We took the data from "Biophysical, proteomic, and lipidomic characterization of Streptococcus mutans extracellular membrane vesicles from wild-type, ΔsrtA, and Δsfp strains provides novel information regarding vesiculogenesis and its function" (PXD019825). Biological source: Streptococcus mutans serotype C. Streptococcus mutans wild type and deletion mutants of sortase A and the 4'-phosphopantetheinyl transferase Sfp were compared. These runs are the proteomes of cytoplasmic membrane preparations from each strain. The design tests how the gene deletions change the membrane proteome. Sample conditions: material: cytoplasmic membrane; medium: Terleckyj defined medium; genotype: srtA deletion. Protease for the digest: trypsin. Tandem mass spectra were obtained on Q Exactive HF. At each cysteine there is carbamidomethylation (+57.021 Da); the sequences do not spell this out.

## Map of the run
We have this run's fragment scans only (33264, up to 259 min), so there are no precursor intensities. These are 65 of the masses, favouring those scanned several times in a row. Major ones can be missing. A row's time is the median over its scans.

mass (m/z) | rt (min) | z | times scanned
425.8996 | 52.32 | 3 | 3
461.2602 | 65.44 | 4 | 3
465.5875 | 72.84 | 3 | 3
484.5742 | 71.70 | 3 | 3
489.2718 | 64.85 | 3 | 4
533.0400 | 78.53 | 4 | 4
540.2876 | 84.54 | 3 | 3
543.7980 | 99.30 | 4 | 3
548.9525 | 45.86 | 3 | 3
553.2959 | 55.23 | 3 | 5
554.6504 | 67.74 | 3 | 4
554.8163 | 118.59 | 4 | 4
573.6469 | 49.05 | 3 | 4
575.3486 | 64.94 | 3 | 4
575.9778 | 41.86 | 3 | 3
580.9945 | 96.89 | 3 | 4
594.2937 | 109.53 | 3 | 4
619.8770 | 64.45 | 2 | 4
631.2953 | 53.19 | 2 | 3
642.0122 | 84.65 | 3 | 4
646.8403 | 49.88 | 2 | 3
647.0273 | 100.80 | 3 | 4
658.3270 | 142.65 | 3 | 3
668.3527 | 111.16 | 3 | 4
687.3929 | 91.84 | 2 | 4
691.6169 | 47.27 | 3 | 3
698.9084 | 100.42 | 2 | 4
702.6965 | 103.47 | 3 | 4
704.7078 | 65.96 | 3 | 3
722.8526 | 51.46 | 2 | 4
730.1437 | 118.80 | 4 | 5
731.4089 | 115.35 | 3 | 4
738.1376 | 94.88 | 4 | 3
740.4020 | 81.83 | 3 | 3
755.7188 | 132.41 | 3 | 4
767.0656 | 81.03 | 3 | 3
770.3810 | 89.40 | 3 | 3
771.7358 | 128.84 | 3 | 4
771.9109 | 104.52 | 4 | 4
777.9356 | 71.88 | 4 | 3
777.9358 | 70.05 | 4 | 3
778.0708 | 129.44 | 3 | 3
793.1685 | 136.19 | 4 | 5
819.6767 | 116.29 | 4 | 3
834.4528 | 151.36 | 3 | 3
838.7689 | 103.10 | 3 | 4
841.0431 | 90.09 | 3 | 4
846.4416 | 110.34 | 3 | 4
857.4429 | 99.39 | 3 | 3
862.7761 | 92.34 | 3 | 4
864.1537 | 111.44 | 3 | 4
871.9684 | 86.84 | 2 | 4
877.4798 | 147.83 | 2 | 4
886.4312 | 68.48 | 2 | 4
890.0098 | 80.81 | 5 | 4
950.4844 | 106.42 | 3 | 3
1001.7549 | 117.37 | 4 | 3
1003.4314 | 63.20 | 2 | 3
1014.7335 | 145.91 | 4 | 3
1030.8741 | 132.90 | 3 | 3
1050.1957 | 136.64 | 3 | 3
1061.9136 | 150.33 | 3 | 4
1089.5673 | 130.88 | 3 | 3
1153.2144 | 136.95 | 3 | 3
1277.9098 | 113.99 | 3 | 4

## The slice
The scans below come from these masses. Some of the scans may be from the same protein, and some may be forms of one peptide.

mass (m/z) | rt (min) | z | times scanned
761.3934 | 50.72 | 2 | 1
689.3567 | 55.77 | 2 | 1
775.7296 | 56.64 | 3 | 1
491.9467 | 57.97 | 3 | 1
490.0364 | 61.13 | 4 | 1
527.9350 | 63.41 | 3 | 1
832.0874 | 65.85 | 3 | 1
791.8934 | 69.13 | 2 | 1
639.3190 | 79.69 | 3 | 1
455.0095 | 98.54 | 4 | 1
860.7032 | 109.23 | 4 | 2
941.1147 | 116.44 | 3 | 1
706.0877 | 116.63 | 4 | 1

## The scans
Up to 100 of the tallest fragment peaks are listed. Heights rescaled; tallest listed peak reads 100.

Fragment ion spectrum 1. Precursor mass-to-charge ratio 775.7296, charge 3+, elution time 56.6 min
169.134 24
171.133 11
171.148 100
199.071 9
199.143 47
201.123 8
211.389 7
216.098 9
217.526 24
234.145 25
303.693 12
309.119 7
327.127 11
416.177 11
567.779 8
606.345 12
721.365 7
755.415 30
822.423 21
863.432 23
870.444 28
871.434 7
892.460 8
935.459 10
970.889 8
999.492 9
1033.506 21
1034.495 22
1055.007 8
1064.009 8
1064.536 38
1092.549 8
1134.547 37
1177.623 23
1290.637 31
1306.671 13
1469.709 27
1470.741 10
Ranking:
1. VVESQAELYELNKTDSATLSK (very likely, 90%)
Peak assignments: 234.145 (y2), 606.345 (y6), 721.365 (y7), 822.423 (y8), 1064.536 (y10), 1177.623 (y11), 1306.671 (y12), 1469.709 (y13), 999.492 (y18^2), 1064.009 (y19^2), 199.143 (b2), 1055.007 (y19-H2O^2), 171.148 (a2)

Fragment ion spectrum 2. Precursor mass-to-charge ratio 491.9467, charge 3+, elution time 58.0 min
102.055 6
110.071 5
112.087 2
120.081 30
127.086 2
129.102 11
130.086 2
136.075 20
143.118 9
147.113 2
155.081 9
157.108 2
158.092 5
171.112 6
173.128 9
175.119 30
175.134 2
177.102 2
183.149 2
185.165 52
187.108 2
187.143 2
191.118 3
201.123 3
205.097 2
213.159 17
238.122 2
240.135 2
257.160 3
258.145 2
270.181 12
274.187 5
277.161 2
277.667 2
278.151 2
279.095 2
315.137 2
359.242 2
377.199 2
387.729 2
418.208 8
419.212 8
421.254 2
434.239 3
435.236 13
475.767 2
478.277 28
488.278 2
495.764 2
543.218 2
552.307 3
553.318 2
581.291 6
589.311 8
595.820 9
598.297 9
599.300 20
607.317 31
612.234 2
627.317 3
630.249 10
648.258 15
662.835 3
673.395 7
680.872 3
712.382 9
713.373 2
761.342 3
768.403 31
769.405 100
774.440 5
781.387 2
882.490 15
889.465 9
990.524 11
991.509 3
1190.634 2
Ranking:
1. NIIGMFVNTLPVR (very likely, 90%)
Peak assignments: 175.119 (y1), 274.187 (y2), 889.465 (b8), 990.524 (b9), 157.108 (y1-H2O), 158.092 (y1-NH3), 257.160 (y2-NH3), 112.087 (imm R-NH3), 120.081 (imm F)
Probable co-eluting peptide: VLGLYPYR/2 at m/z 490.78, with 213.159 (b2), 270.181 (b3), 435.236 (y3), 598.297 (y4), 768.403 (y6)

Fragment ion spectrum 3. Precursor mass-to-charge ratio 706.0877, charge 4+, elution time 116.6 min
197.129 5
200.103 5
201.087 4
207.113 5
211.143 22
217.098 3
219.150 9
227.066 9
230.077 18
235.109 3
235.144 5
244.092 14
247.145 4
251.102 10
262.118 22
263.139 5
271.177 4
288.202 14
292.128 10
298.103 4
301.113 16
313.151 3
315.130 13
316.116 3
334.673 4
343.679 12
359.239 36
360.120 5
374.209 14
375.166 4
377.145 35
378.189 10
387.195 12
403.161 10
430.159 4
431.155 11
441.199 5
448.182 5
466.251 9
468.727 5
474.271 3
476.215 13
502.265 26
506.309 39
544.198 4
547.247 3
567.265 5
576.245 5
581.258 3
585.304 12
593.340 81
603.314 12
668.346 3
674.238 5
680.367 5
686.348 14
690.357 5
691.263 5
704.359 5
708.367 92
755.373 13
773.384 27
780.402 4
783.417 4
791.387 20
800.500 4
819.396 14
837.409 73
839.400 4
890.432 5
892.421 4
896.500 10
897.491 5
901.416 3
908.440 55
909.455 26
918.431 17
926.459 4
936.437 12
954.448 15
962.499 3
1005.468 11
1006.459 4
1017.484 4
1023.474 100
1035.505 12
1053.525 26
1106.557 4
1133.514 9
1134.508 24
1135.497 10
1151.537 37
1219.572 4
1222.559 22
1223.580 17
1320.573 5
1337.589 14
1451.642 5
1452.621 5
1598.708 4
Ranking:
1. AVPIYQTTSYVFNDAQDAEDSFALR (near certain, 99%)
Peak assignments: 288.202 (y2), 359.239 (y3), 506.309 (y4), 593.340 (y5), 708.367 (y6), 837.409 (y7), 908.440 (y8), 1023.474 (y9), 1151.537 (y10), 1222.559 (y11), 1337.589 (y12), 1451.642 (y13), 1598.708 (y14), 271.177 (y2-NH3), 690.357 (y6-H2O), 819.396 (y7-H2O), 890.432 (y8-H2O), 1005.468 (y9-H2O), 1133.514 (y10-H2O), 1134.508 (y10-NH3), 567.265 (y10-H2O^2), 1320.573 (y12-NH3), 1106.557 (b10-H2O), 197.129 (int(VP)), 200.103 (int(AQ)), 201.087 (int(AE)), 207.113 (int(SF-CO)), 211.143 (int(PI)), 217.098 (int(SF-H2O)), 219.150 (int(VF-CO)), 230.077 (int(ND)), 235.109 (int(SF)), 235.144 (int(YV-CO)), 244.092 (int(QD)), 247.145 (int(VF)), 251.102 (int(SY)), 262.118 (int(FN)), 263.139 (int(YV)), 292.128 (int(YQ)), 298.103 (int(DAE-H2O)), 301.113 (int(NDA)), 315.130 (int(DAQ)), 316.116 (int(DAE)), 374.209 (int(PIY)), 377.145 (int(FND)), 430.159 (int(DAQD)), 448.182 (int(FNDA)), 476.215 (int(VFND)), 502.265 (int(PIYQ)), 603.314 (int(PIYQT)), 704.359 (int(PIYQTT))

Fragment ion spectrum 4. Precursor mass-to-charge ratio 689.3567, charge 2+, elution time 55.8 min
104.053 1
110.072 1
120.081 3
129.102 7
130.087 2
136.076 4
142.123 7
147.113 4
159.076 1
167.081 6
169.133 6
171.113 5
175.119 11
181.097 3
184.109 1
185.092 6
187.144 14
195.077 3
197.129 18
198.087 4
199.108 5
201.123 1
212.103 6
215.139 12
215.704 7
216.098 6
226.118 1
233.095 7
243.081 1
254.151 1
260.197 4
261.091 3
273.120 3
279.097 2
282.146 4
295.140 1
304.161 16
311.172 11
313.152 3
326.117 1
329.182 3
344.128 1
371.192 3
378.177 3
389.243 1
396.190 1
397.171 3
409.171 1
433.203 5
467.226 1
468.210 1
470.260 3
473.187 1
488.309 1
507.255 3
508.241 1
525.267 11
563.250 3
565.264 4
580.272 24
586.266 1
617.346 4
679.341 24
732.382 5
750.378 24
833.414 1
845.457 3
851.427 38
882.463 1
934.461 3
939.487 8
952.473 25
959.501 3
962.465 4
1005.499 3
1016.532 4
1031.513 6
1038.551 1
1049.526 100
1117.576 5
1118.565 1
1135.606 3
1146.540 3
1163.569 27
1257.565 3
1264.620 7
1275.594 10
Ranking:
1. ITNPTTAVFEER (near certain, 99%)
Peak assignments: 175.119 (y1), 304.161 (y2), 433.203 (y3), 580.272 (y4), 679.341 (y5), 750.378 (y6), 851.427 (y7), 952.473 (y8), 1049.526 (y9), 525.267 (y9^2), 1163.569 (y10), 1264.620 (y11), 215.139 (b2), 329.182 (b3), 563.250 (y4-NH3), 833.414 (y7-H2O), 934.461 (y8-H2O), 1031.513 (y9-H2O), 1146.540 (y10-NH3), 197.129 (b2-H2O), 311.172 (b3-H2O), 187.144 (a2), 171.113 (int(AV)), 181.097 (int(PT-H2O)), 184.109 (int(NP-CO)), 198.087 (int(TN-H2O)), 199.108 (int(PT)), 212.103 (int(NP)), 216.098 (int(TN)), 295.140 (int(TNP-H2O)), 313.152 (int(TNP)), 371.192 (int(PTTA)), 470.260 (int(PTTAV)), 120.081 (imm F)

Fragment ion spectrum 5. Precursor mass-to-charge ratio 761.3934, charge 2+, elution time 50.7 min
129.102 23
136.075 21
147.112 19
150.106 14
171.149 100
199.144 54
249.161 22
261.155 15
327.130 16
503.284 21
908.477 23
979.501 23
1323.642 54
Ranking:
1. VVESQAELYELNK (near certain, 99%)
Peak assignments: 147.112 (y1), 261.155 (y2), 503.284 (y4), 908.477 (y7), 979.501 (y8), 1323.642 (y11), 199.144 (b2), 129.102 (y1-H2O), 171.149 (a2), 136.075 (imm Y)

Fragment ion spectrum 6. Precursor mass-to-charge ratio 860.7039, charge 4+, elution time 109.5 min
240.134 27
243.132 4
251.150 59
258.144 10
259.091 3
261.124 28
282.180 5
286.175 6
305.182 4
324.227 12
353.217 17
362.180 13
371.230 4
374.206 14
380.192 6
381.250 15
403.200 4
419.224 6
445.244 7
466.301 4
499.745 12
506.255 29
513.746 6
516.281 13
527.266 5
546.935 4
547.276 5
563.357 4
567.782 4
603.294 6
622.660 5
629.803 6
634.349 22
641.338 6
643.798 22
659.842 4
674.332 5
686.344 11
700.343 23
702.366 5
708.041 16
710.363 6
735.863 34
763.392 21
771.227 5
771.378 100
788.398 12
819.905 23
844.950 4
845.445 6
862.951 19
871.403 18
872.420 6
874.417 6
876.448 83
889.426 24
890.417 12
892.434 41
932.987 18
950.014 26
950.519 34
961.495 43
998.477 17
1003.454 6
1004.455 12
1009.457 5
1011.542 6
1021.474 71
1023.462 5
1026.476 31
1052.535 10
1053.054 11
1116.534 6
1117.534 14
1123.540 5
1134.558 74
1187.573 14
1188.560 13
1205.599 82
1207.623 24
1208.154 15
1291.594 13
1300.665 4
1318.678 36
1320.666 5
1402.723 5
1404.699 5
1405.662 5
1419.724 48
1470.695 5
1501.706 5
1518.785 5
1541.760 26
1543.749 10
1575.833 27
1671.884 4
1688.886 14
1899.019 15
Ranking:
1. HLEFFNTHPYIAAPILGVTLALEEEKSNGTK (near certain, 99%)
Peak assignments: 305.182 (y3), 419.224 (y4), 506.255 (y5), 634.349 (y6), 763.392 (y7), 892.434 (y8), 1021.474 (y9), 1134.558 (y10), 567.782 (y10^2), 1205.599 (y11), 603.294 (y11^2), 1318.678 (y12), 659.842 (y12^2), 1419.724 (y13), 710.363 (y13^2), 1518.785 (y14), 1575.833 (y15), 1688.886 (y16), 844.950 (y16^2), 1899.019 (y18), 950.014 (y18^2), 251.150 (b2), 380.192 (b3), 527.266 (b4), 674.332 (b5), 889.426 (b7), 1026.476 (b8), 513.746 (b8^2), 1123.540 (b9), 643.798 (b10^2), 700.343 (b11^2), 1470.695 (b12), 735.863 (b12^2), 1541.760 (b13), 771.378 (b13^2), 819.905 (b14^2), 546.935 (b14^3), 876.448 (b15^2), 932.987 (b16^2), 961.495 (b17^2), 641.338 (b17^3), 708.041 (b19^3), 874.417 (y8-H2O), 1003.454 (y9-H2O), 1004.455 (y9-NH3), 1116.534 (y10-H2O), 1117.534 (y10-NH3), 1187.573 (y11-H2O), 1188.560 (y11-NH3), 1300.665 (y12-H2O), 1402.723 (y13-NH3), 1671.884 (y16-NH3), 362.180 (b3-H2O), 871.403 (b7-H2O), 1009.457 (b8-NH3), 1052.535 (b19-H2O^2), 1053.054 (b19-NH3^2), 998.477 (a8), 240.134 (int(AAP)), 243.132 (int(LE)), 258.144 (int(EK)), 259.091 (int(EE)), 261.124 (int(PY)), 282.180 (int(API)), 286.175 (int(TLA)), 324.227 (int(PIL)), 353.217 (int(IAAP)), 371.230 (int(LGVT)), 374.206 (int(PYI)), 381.250 (int(PILG)), 445.244 (int(PYIA)), 516.281 (int(PYIAA)), 845.445 (y16^2 M+1), 950.519 (y18^2 M+1)

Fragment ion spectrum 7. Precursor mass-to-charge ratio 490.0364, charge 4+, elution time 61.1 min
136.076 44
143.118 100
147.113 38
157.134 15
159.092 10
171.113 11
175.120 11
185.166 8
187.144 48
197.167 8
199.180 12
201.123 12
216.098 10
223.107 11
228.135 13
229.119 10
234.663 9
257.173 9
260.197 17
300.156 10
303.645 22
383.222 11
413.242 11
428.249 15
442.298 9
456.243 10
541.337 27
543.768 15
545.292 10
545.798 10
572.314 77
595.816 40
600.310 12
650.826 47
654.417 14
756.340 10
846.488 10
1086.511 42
Ranking:
1. IKDIALITNEEKESILK (near certain, 98%)
Peak assignments: 147.113 (y1), 260.197 (y2), 187.144 (y3^2), 846.488 (y7), 545.292 (y9^2), 595.816 (y10^2), 541.337 (b5), 654.417 (b6), 442.298 (y4-H2O), 300.156 (int(DIA)), 413.242 (int(DIAL)), 428.249 (int(KDIA)), 545.798 (y9^2 M+1)

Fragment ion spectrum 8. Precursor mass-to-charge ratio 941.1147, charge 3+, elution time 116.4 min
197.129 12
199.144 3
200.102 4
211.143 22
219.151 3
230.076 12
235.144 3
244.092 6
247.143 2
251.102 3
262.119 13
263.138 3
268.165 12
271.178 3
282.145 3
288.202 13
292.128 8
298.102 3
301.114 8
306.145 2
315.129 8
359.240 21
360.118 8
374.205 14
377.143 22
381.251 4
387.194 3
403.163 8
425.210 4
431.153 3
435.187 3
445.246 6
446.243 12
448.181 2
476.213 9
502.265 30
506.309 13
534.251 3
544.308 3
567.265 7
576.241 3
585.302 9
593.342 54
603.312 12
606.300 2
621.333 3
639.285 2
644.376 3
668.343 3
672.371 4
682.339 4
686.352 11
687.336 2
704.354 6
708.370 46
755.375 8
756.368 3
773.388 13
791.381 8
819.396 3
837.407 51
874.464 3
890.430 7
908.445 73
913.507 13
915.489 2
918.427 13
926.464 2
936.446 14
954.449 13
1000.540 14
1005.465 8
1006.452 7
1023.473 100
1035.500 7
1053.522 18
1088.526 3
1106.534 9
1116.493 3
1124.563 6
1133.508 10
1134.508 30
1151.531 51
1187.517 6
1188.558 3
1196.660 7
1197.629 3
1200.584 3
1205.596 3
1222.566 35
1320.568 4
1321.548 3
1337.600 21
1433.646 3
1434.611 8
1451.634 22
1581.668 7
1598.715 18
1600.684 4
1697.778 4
Same neutral mass as scan 3, at another charge and at about the same time. Recurring here: scan 3's y7, y8, y9, y10, y11, y12, y13 and y14.
Ranking:
1. AVPIYQTTSYVFNDAQDAEDSFALR (near certain, 99%)
Peak assignments: 288.202 (y2), 359.240 (y3), 506.309 (y4), 593.342 (y5), 708.370 (y6), 837.407 (y7), 908.445 (y8), 1023.473 (y9), 1151.531 (y10), 1222.566 (y11), 1337.600 (y12), 1451.634 (y13), 1598.715 (y14), 1697.778 (y15), 268.165 (b3), 381.251 (b4), 544.308 (b5), 672.371 (b6), 874.464 (b8), 1124.563 (b10), 271.178 (y2-NH3), 819.396 (y7-H2O), 890.430 (y8-H2O), 1005.465 (y9-H2O), 1006.452 (y9-NH3), 1133.508 (y10-H2O), 1134.508 (y10-NH3), 567.265 (y10-H2O^2), 1320.568 (y12-NH3), 1433.646 (y13-H2O), 1434.611 (y13-NH3), 1581.668 (y14-NH3), 644.376 (a6), 197.129 (int(VP)), 200.102 (int(AQ)), 211.143 (int(PI)), 219.151 (int(VF-CO)), 230.076 (int(ND)), 235.144 (int(YV-CO)), 244.092 (int(QD)), 247.143 (int(VF)), 251.102 (int(SY)), 262.119 (int(FN)), 263.138 (int(YV)), 292.128 (int(YQ)), 301.114 (int(NDA)), 306.145 (int(SFA)), 315.129 (int(DAQ)), 374.205 (int(PIY)), 377.143 (int(FND)), 448.181 (int(FNDA)), 476.213 (int(VFND)), 502.265 (int(PIYQ)), 603.312 (int(PIYQT))

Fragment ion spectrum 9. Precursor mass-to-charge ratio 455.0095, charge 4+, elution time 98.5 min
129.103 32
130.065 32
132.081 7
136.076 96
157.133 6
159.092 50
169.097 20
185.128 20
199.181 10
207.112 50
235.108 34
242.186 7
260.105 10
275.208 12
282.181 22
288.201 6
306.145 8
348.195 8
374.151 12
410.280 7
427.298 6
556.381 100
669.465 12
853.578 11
Ranking:
1. MQNLGWAYALIPAIKK (very likely, 90%)
Peak assignments: 275.208 (y2), 556.381 (y5), 669.465 (y6), 853.578 (y8), 427.298 (y8^2), 260.105 (b2), 374.151 (b3), 129.103 (y1-H2O), 157.133 (int(AL-CO)), 169.097 (int(PA)), 185.128 (int(AL)), 207.112 (int(AY-CO)), 235.108 (int(AY)), 242.186 (int(IK)), 282.181 (int(IPA)), 306.145 (int(AYA)), 136.076 (imm Y), 159.092 (imm W)

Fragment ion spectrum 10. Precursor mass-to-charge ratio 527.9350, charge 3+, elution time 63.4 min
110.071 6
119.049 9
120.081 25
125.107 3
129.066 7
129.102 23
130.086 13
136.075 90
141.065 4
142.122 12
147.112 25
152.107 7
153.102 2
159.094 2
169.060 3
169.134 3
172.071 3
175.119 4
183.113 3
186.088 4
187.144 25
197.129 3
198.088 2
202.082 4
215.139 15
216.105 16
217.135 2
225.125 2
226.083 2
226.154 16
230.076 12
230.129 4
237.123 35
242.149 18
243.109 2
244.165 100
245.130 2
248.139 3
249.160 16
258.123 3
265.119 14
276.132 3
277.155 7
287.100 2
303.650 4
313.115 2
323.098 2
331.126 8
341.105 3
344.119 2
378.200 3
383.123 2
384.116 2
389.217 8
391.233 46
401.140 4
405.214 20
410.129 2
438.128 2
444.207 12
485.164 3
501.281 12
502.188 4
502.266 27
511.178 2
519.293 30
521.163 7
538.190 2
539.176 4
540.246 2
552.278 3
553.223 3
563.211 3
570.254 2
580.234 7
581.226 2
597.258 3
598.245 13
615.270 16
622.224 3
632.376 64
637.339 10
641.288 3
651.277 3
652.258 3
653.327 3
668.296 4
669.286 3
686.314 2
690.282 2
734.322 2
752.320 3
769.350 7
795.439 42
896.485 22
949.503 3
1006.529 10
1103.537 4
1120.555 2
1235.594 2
Ranking:
1. LTNDNGATYIQFPK (near certain, 99%)
Peak assignments: 147.112 (y1), 244.165 (y2), 391.233 (y3), 519.293 (y4), 632.376 (y5), 795.439 (y6), 896.485 (y7), 215.139 (b2), 444.207 (b4), 615.270 (b6), 686.314 (b7), 129.102 (y1-H2O), 130.086 (y1-NH3), 226.154 (y2-H2O), 501.281 (y4-H2O), 502.266 (y4-NH3), 949.503 (y8-H2O), 1006.529 (y9-H2O), 1235.594 (y11-H2O), 197.129 (b2-H2O), 597.258 (b6-H2O), 598.245 (b6-NH3), 668.296 (b7-H2O), 669.286 (b7-NH3), 769.350 (b8-H2O), 187.144 (a2), 129.066 (int(GA)), 172.071 (int(NG)), 202.082 (int(ND-CO)), 217.135 (int(FP-CO)), 230.076 (int(ND)), 237.123 (int(TY-CO)), 242.149 (int(IQ)), 243.109 (int(NGA)), 245.130 (int(FP)), 248.139 (int(QF-CO)), 249.160 (int(YI-CO)), 265.119 (int(TY)), 276.132 (int(QF)), 277.155 (int(YI)), 287.100 (int(DNG)), 313.115 (int(TND-H2O)), 331.126 (int(TND)), 344.119 (int(NDN)), 378.200 (int(TYI)), 389.217 (int(IQF)), 401.140 (int(NDNG)), 405.214 (int(YIQ)), 552.278 (int(YIQF)), 120.081 (imm F), 136.075 (imm Y)

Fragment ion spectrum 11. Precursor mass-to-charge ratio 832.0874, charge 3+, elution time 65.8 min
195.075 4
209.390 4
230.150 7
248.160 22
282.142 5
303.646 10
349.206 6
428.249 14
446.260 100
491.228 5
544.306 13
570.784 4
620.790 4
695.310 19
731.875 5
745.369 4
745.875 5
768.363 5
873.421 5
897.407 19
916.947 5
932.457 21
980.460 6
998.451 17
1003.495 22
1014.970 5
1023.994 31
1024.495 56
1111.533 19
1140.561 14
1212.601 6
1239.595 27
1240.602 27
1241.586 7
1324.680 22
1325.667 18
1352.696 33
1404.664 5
Ranking:
1. TREFSFETLQLHAGQSVDPTTK at M+2 (near certain, 99%)
Peak assignments: 248.160 (y2), 349.206 (y3), 446.260 (y4), 932.457 (y9), 1003.495 (y10), 1140.561 (y11), 570.784 (y11^2), 768.363 (b6), 897.407 (b7), 998.451 (b8), 1111.533 (b9), 1239.595 (b10), 1352.696 (b11), 745.369 (b12^2), 873.421 (b15^2), 916.947 (b16^2), 1023.994 (b18^2), 230.150 (y2-H2O), 428.249 (y4-H2O), 1324.680 (a11), 745.875 (b12^2 M+1), 1024.495 (b18^2 M+1), 1240.602 (b10 M+1)

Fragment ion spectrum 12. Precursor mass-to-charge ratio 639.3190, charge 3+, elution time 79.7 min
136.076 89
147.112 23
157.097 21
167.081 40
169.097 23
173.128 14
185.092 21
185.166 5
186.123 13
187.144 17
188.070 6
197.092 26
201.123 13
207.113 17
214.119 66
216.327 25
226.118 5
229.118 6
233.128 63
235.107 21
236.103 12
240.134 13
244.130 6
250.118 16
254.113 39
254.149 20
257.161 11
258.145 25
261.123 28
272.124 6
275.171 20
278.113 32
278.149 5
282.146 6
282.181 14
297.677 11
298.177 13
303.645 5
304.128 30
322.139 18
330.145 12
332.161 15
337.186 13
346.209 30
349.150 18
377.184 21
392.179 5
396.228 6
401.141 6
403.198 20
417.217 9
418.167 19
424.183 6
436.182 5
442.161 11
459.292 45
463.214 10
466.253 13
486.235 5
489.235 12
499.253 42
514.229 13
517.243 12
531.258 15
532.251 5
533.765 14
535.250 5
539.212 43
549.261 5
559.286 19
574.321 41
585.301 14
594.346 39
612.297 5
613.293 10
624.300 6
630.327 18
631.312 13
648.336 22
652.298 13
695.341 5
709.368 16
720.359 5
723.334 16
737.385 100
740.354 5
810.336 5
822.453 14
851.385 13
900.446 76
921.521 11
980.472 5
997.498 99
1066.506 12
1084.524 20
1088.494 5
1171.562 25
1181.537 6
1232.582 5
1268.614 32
Ranking:
1. VNYASLPSSPYYDLAQK (near certain, 99%)
Peak assignments: 147.112 (y1), 275.171 (y2), 346.209 (y3), 459.292 (y4), 574.321 (y5), 737.385 (y6), 900.446 (y7), 997.498 (y8), 499.253 (y8^2), 1084.524 (y9), 1171.562 (y10), 1268.614 (y11), 214.119 (b2), 377.184 (b3), 535.250 (b5), 648.336 (b6), 257.161 (y2-H2O), 258.145 (y2-NH3), 720.359 (y6-NH3), 980.472 (y8-NH3), 533.765 (y9-H2O^2), 197.092 (b2-NH3), 517.243 (b5-H2O), 630.327 (b6-H2O), 631.312 (b6-NH3), 186.123 (a2), 157.097 (int(PS-CO)), 167.081 (int(PS-H2O)), 173.128 (int(SL-CO)), 185.092 (int(PS)), 201.123 (int(SL)), 207.113 (int(YA-CO)), 229.118 (int(DL)), 233.128 (int(PY-CO)), 235.107 (int(YA)), 250.118 (int(NY-CO)), 254.113 (int(PSS-H2O)), 261.123 (int(PY)), 272.124 (int(PSS)), 278.113 (int(NY)), 298.177 (int(SLP)), 304.128 (int(YAS-H2O)), 322.139 (int(YAS)), 349.150 (int(NYA)), 392.179 (int(YDL)), 424.183 (int(PYY)), 436.182 (int(NYAS)), 442.161 (int(YYD)), 539.212 (int(PYYD)), 652.298 (int(PYYDL)), 723.334 (int(PYYDLA)), 136.076 (imm Y)

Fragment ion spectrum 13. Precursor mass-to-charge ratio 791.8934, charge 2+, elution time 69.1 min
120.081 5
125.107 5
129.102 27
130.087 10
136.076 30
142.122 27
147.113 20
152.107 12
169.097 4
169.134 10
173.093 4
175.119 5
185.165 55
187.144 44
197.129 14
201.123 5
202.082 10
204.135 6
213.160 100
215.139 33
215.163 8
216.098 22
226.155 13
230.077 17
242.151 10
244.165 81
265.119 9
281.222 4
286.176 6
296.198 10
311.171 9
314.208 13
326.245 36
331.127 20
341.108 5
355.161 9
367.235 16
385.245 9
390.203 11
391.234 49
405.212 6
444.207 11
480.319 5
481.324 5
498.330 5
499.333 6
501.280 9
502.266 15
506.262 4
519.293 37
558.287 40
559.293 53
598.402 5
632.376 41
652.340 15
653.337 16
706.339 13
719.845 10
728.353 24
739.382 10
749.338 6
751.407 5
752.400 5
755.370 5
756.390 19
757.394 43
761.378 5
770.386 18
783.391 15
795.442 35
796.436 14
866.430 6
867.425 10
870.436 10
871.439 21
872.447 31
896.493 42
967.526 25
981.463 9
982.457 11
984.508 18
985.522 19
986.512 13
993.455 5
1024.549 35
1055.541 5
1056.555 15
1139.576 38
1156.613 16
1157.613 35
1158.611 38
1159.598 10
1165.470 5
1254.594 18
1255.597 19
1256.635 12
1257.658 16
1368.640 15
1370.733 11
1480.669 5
Relative to scan 10, the neutral mass is about 0.99 Da heavier. Shared peaks include scan 10's b4, y1, y2, y3, y4, y5, y6 and y7.
Ranking:
1. LTNDN(deam)GATYIQFPK (near certain, 99%)
Peak assignments: 147.113 (y1), 244.165 (y2), 391.234 (y3), 519.293 (y4), 632.376 (y5), 795.442 (y6), 896.493 (y7), 967.526 (y8), 1024.549 (y9), 1139.576 (y10), 1254.594 (y11), 1368.640 (y12), 215.139 (b2), 444.207 (b4), 129.102 (y1-H2O), 130.087 (y1-NH3), 226.155 (y2-H2O), 501.280 (y4-H2O), 502.266 (y4-NH3), 197.129 (b2-H2O), 311.171 (b3-H2O), 187.144 (a2), 331.127 (int(TND)), 405.212 (int(YIQ)), 506.262 (int(TYIQ)), 120.081 (imm F), 136.076 (imm Y), 1255.597 (y11 M+1)

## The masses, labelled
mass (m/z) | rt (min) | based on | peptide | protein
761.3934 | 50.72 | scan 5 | VVESQAELYELNK | Prepilin-type N-terminal cleavage/methylation domain-containing protein (A0AAX1K1W2)
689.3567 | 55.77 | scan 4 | ITNPTTAVFEER | cysD
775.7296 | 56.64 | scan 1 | VVESQAELYELNKTDSATLSK | Prepilin-type N-terminal cleavage/methylation domain-containing protein (A0AAX1K1W2)
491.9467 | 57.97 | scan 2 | NIIGMFVNTLPVR | bacA1
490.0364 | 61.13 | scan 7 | IKDIALITNEEKESILK | bacA1
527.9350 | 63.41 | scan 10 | LTNDNGATYIQFPK | PTS mannose/fructose/sorbose transporter family subunit IID (A0AAX1K2R3)
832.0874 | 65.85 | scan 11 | TREFSFETLQLHAGQSVDPTTK at M+2 | cysD
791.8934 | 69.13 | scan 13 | LTNDN(deam)GATYIQFPK | PTS mannose/fructose/sorbose transporter family subunit IID (A0AAX1K2R3)
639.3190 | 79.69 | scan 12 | VNYASLPSSPYYDLAQK | cysD
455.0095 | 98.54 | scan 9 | MQNLGWAYALIPAIKK | PTS mannose/fructose/sorbose transporter family subunit IID (A0AAX1K2R3)
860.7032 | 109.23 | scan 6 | HLEFFNTHPYIAAPILGVTLALEEEKSNGTK | PTS mannose/fructose/sorbose transporter family subunit IID (A0AAX1K2R3)
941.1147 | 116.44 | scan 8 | AVPIYQTTSYVFNDAQDAEDSFALR | cysD
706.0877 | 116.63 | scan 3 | AVPIYQTTSYVFNDAQDAEDSFALR | cysD

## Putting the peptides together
- Scans 1 and 5: 2 peptides of Prepilin-type N-terminal cleavage/methylation domain-containing protein (IGS65_008720, A0AAX1K1W2). These scans cover residues 53-73 of its 104 residues.
- Scans 2 and 7: 2 peptides of Bacitracin synthetase 1 BacA (bacA1, Q8DTJ5). These scans cover residues 169-185 and 1048-1060 of its 2724 residues.
- Scans 3, 4, 8, 11 and 12: 4 peptides of O-acetylhomoserine sulfhydrylase (cysD, Q8DTY7). These scans cover residues 13-34, 37-61, 70-81 and 328-344 of its 437 residues.
- Scans 6, 9, 10 and 13: 3 peptides of PTS mannose/fructose/sorbose transporter family subunit IID (IGS65_009085, A0AAX1K2R3). These scans cover residues 31-46, 61-91 and 214-227 of its 308 residues.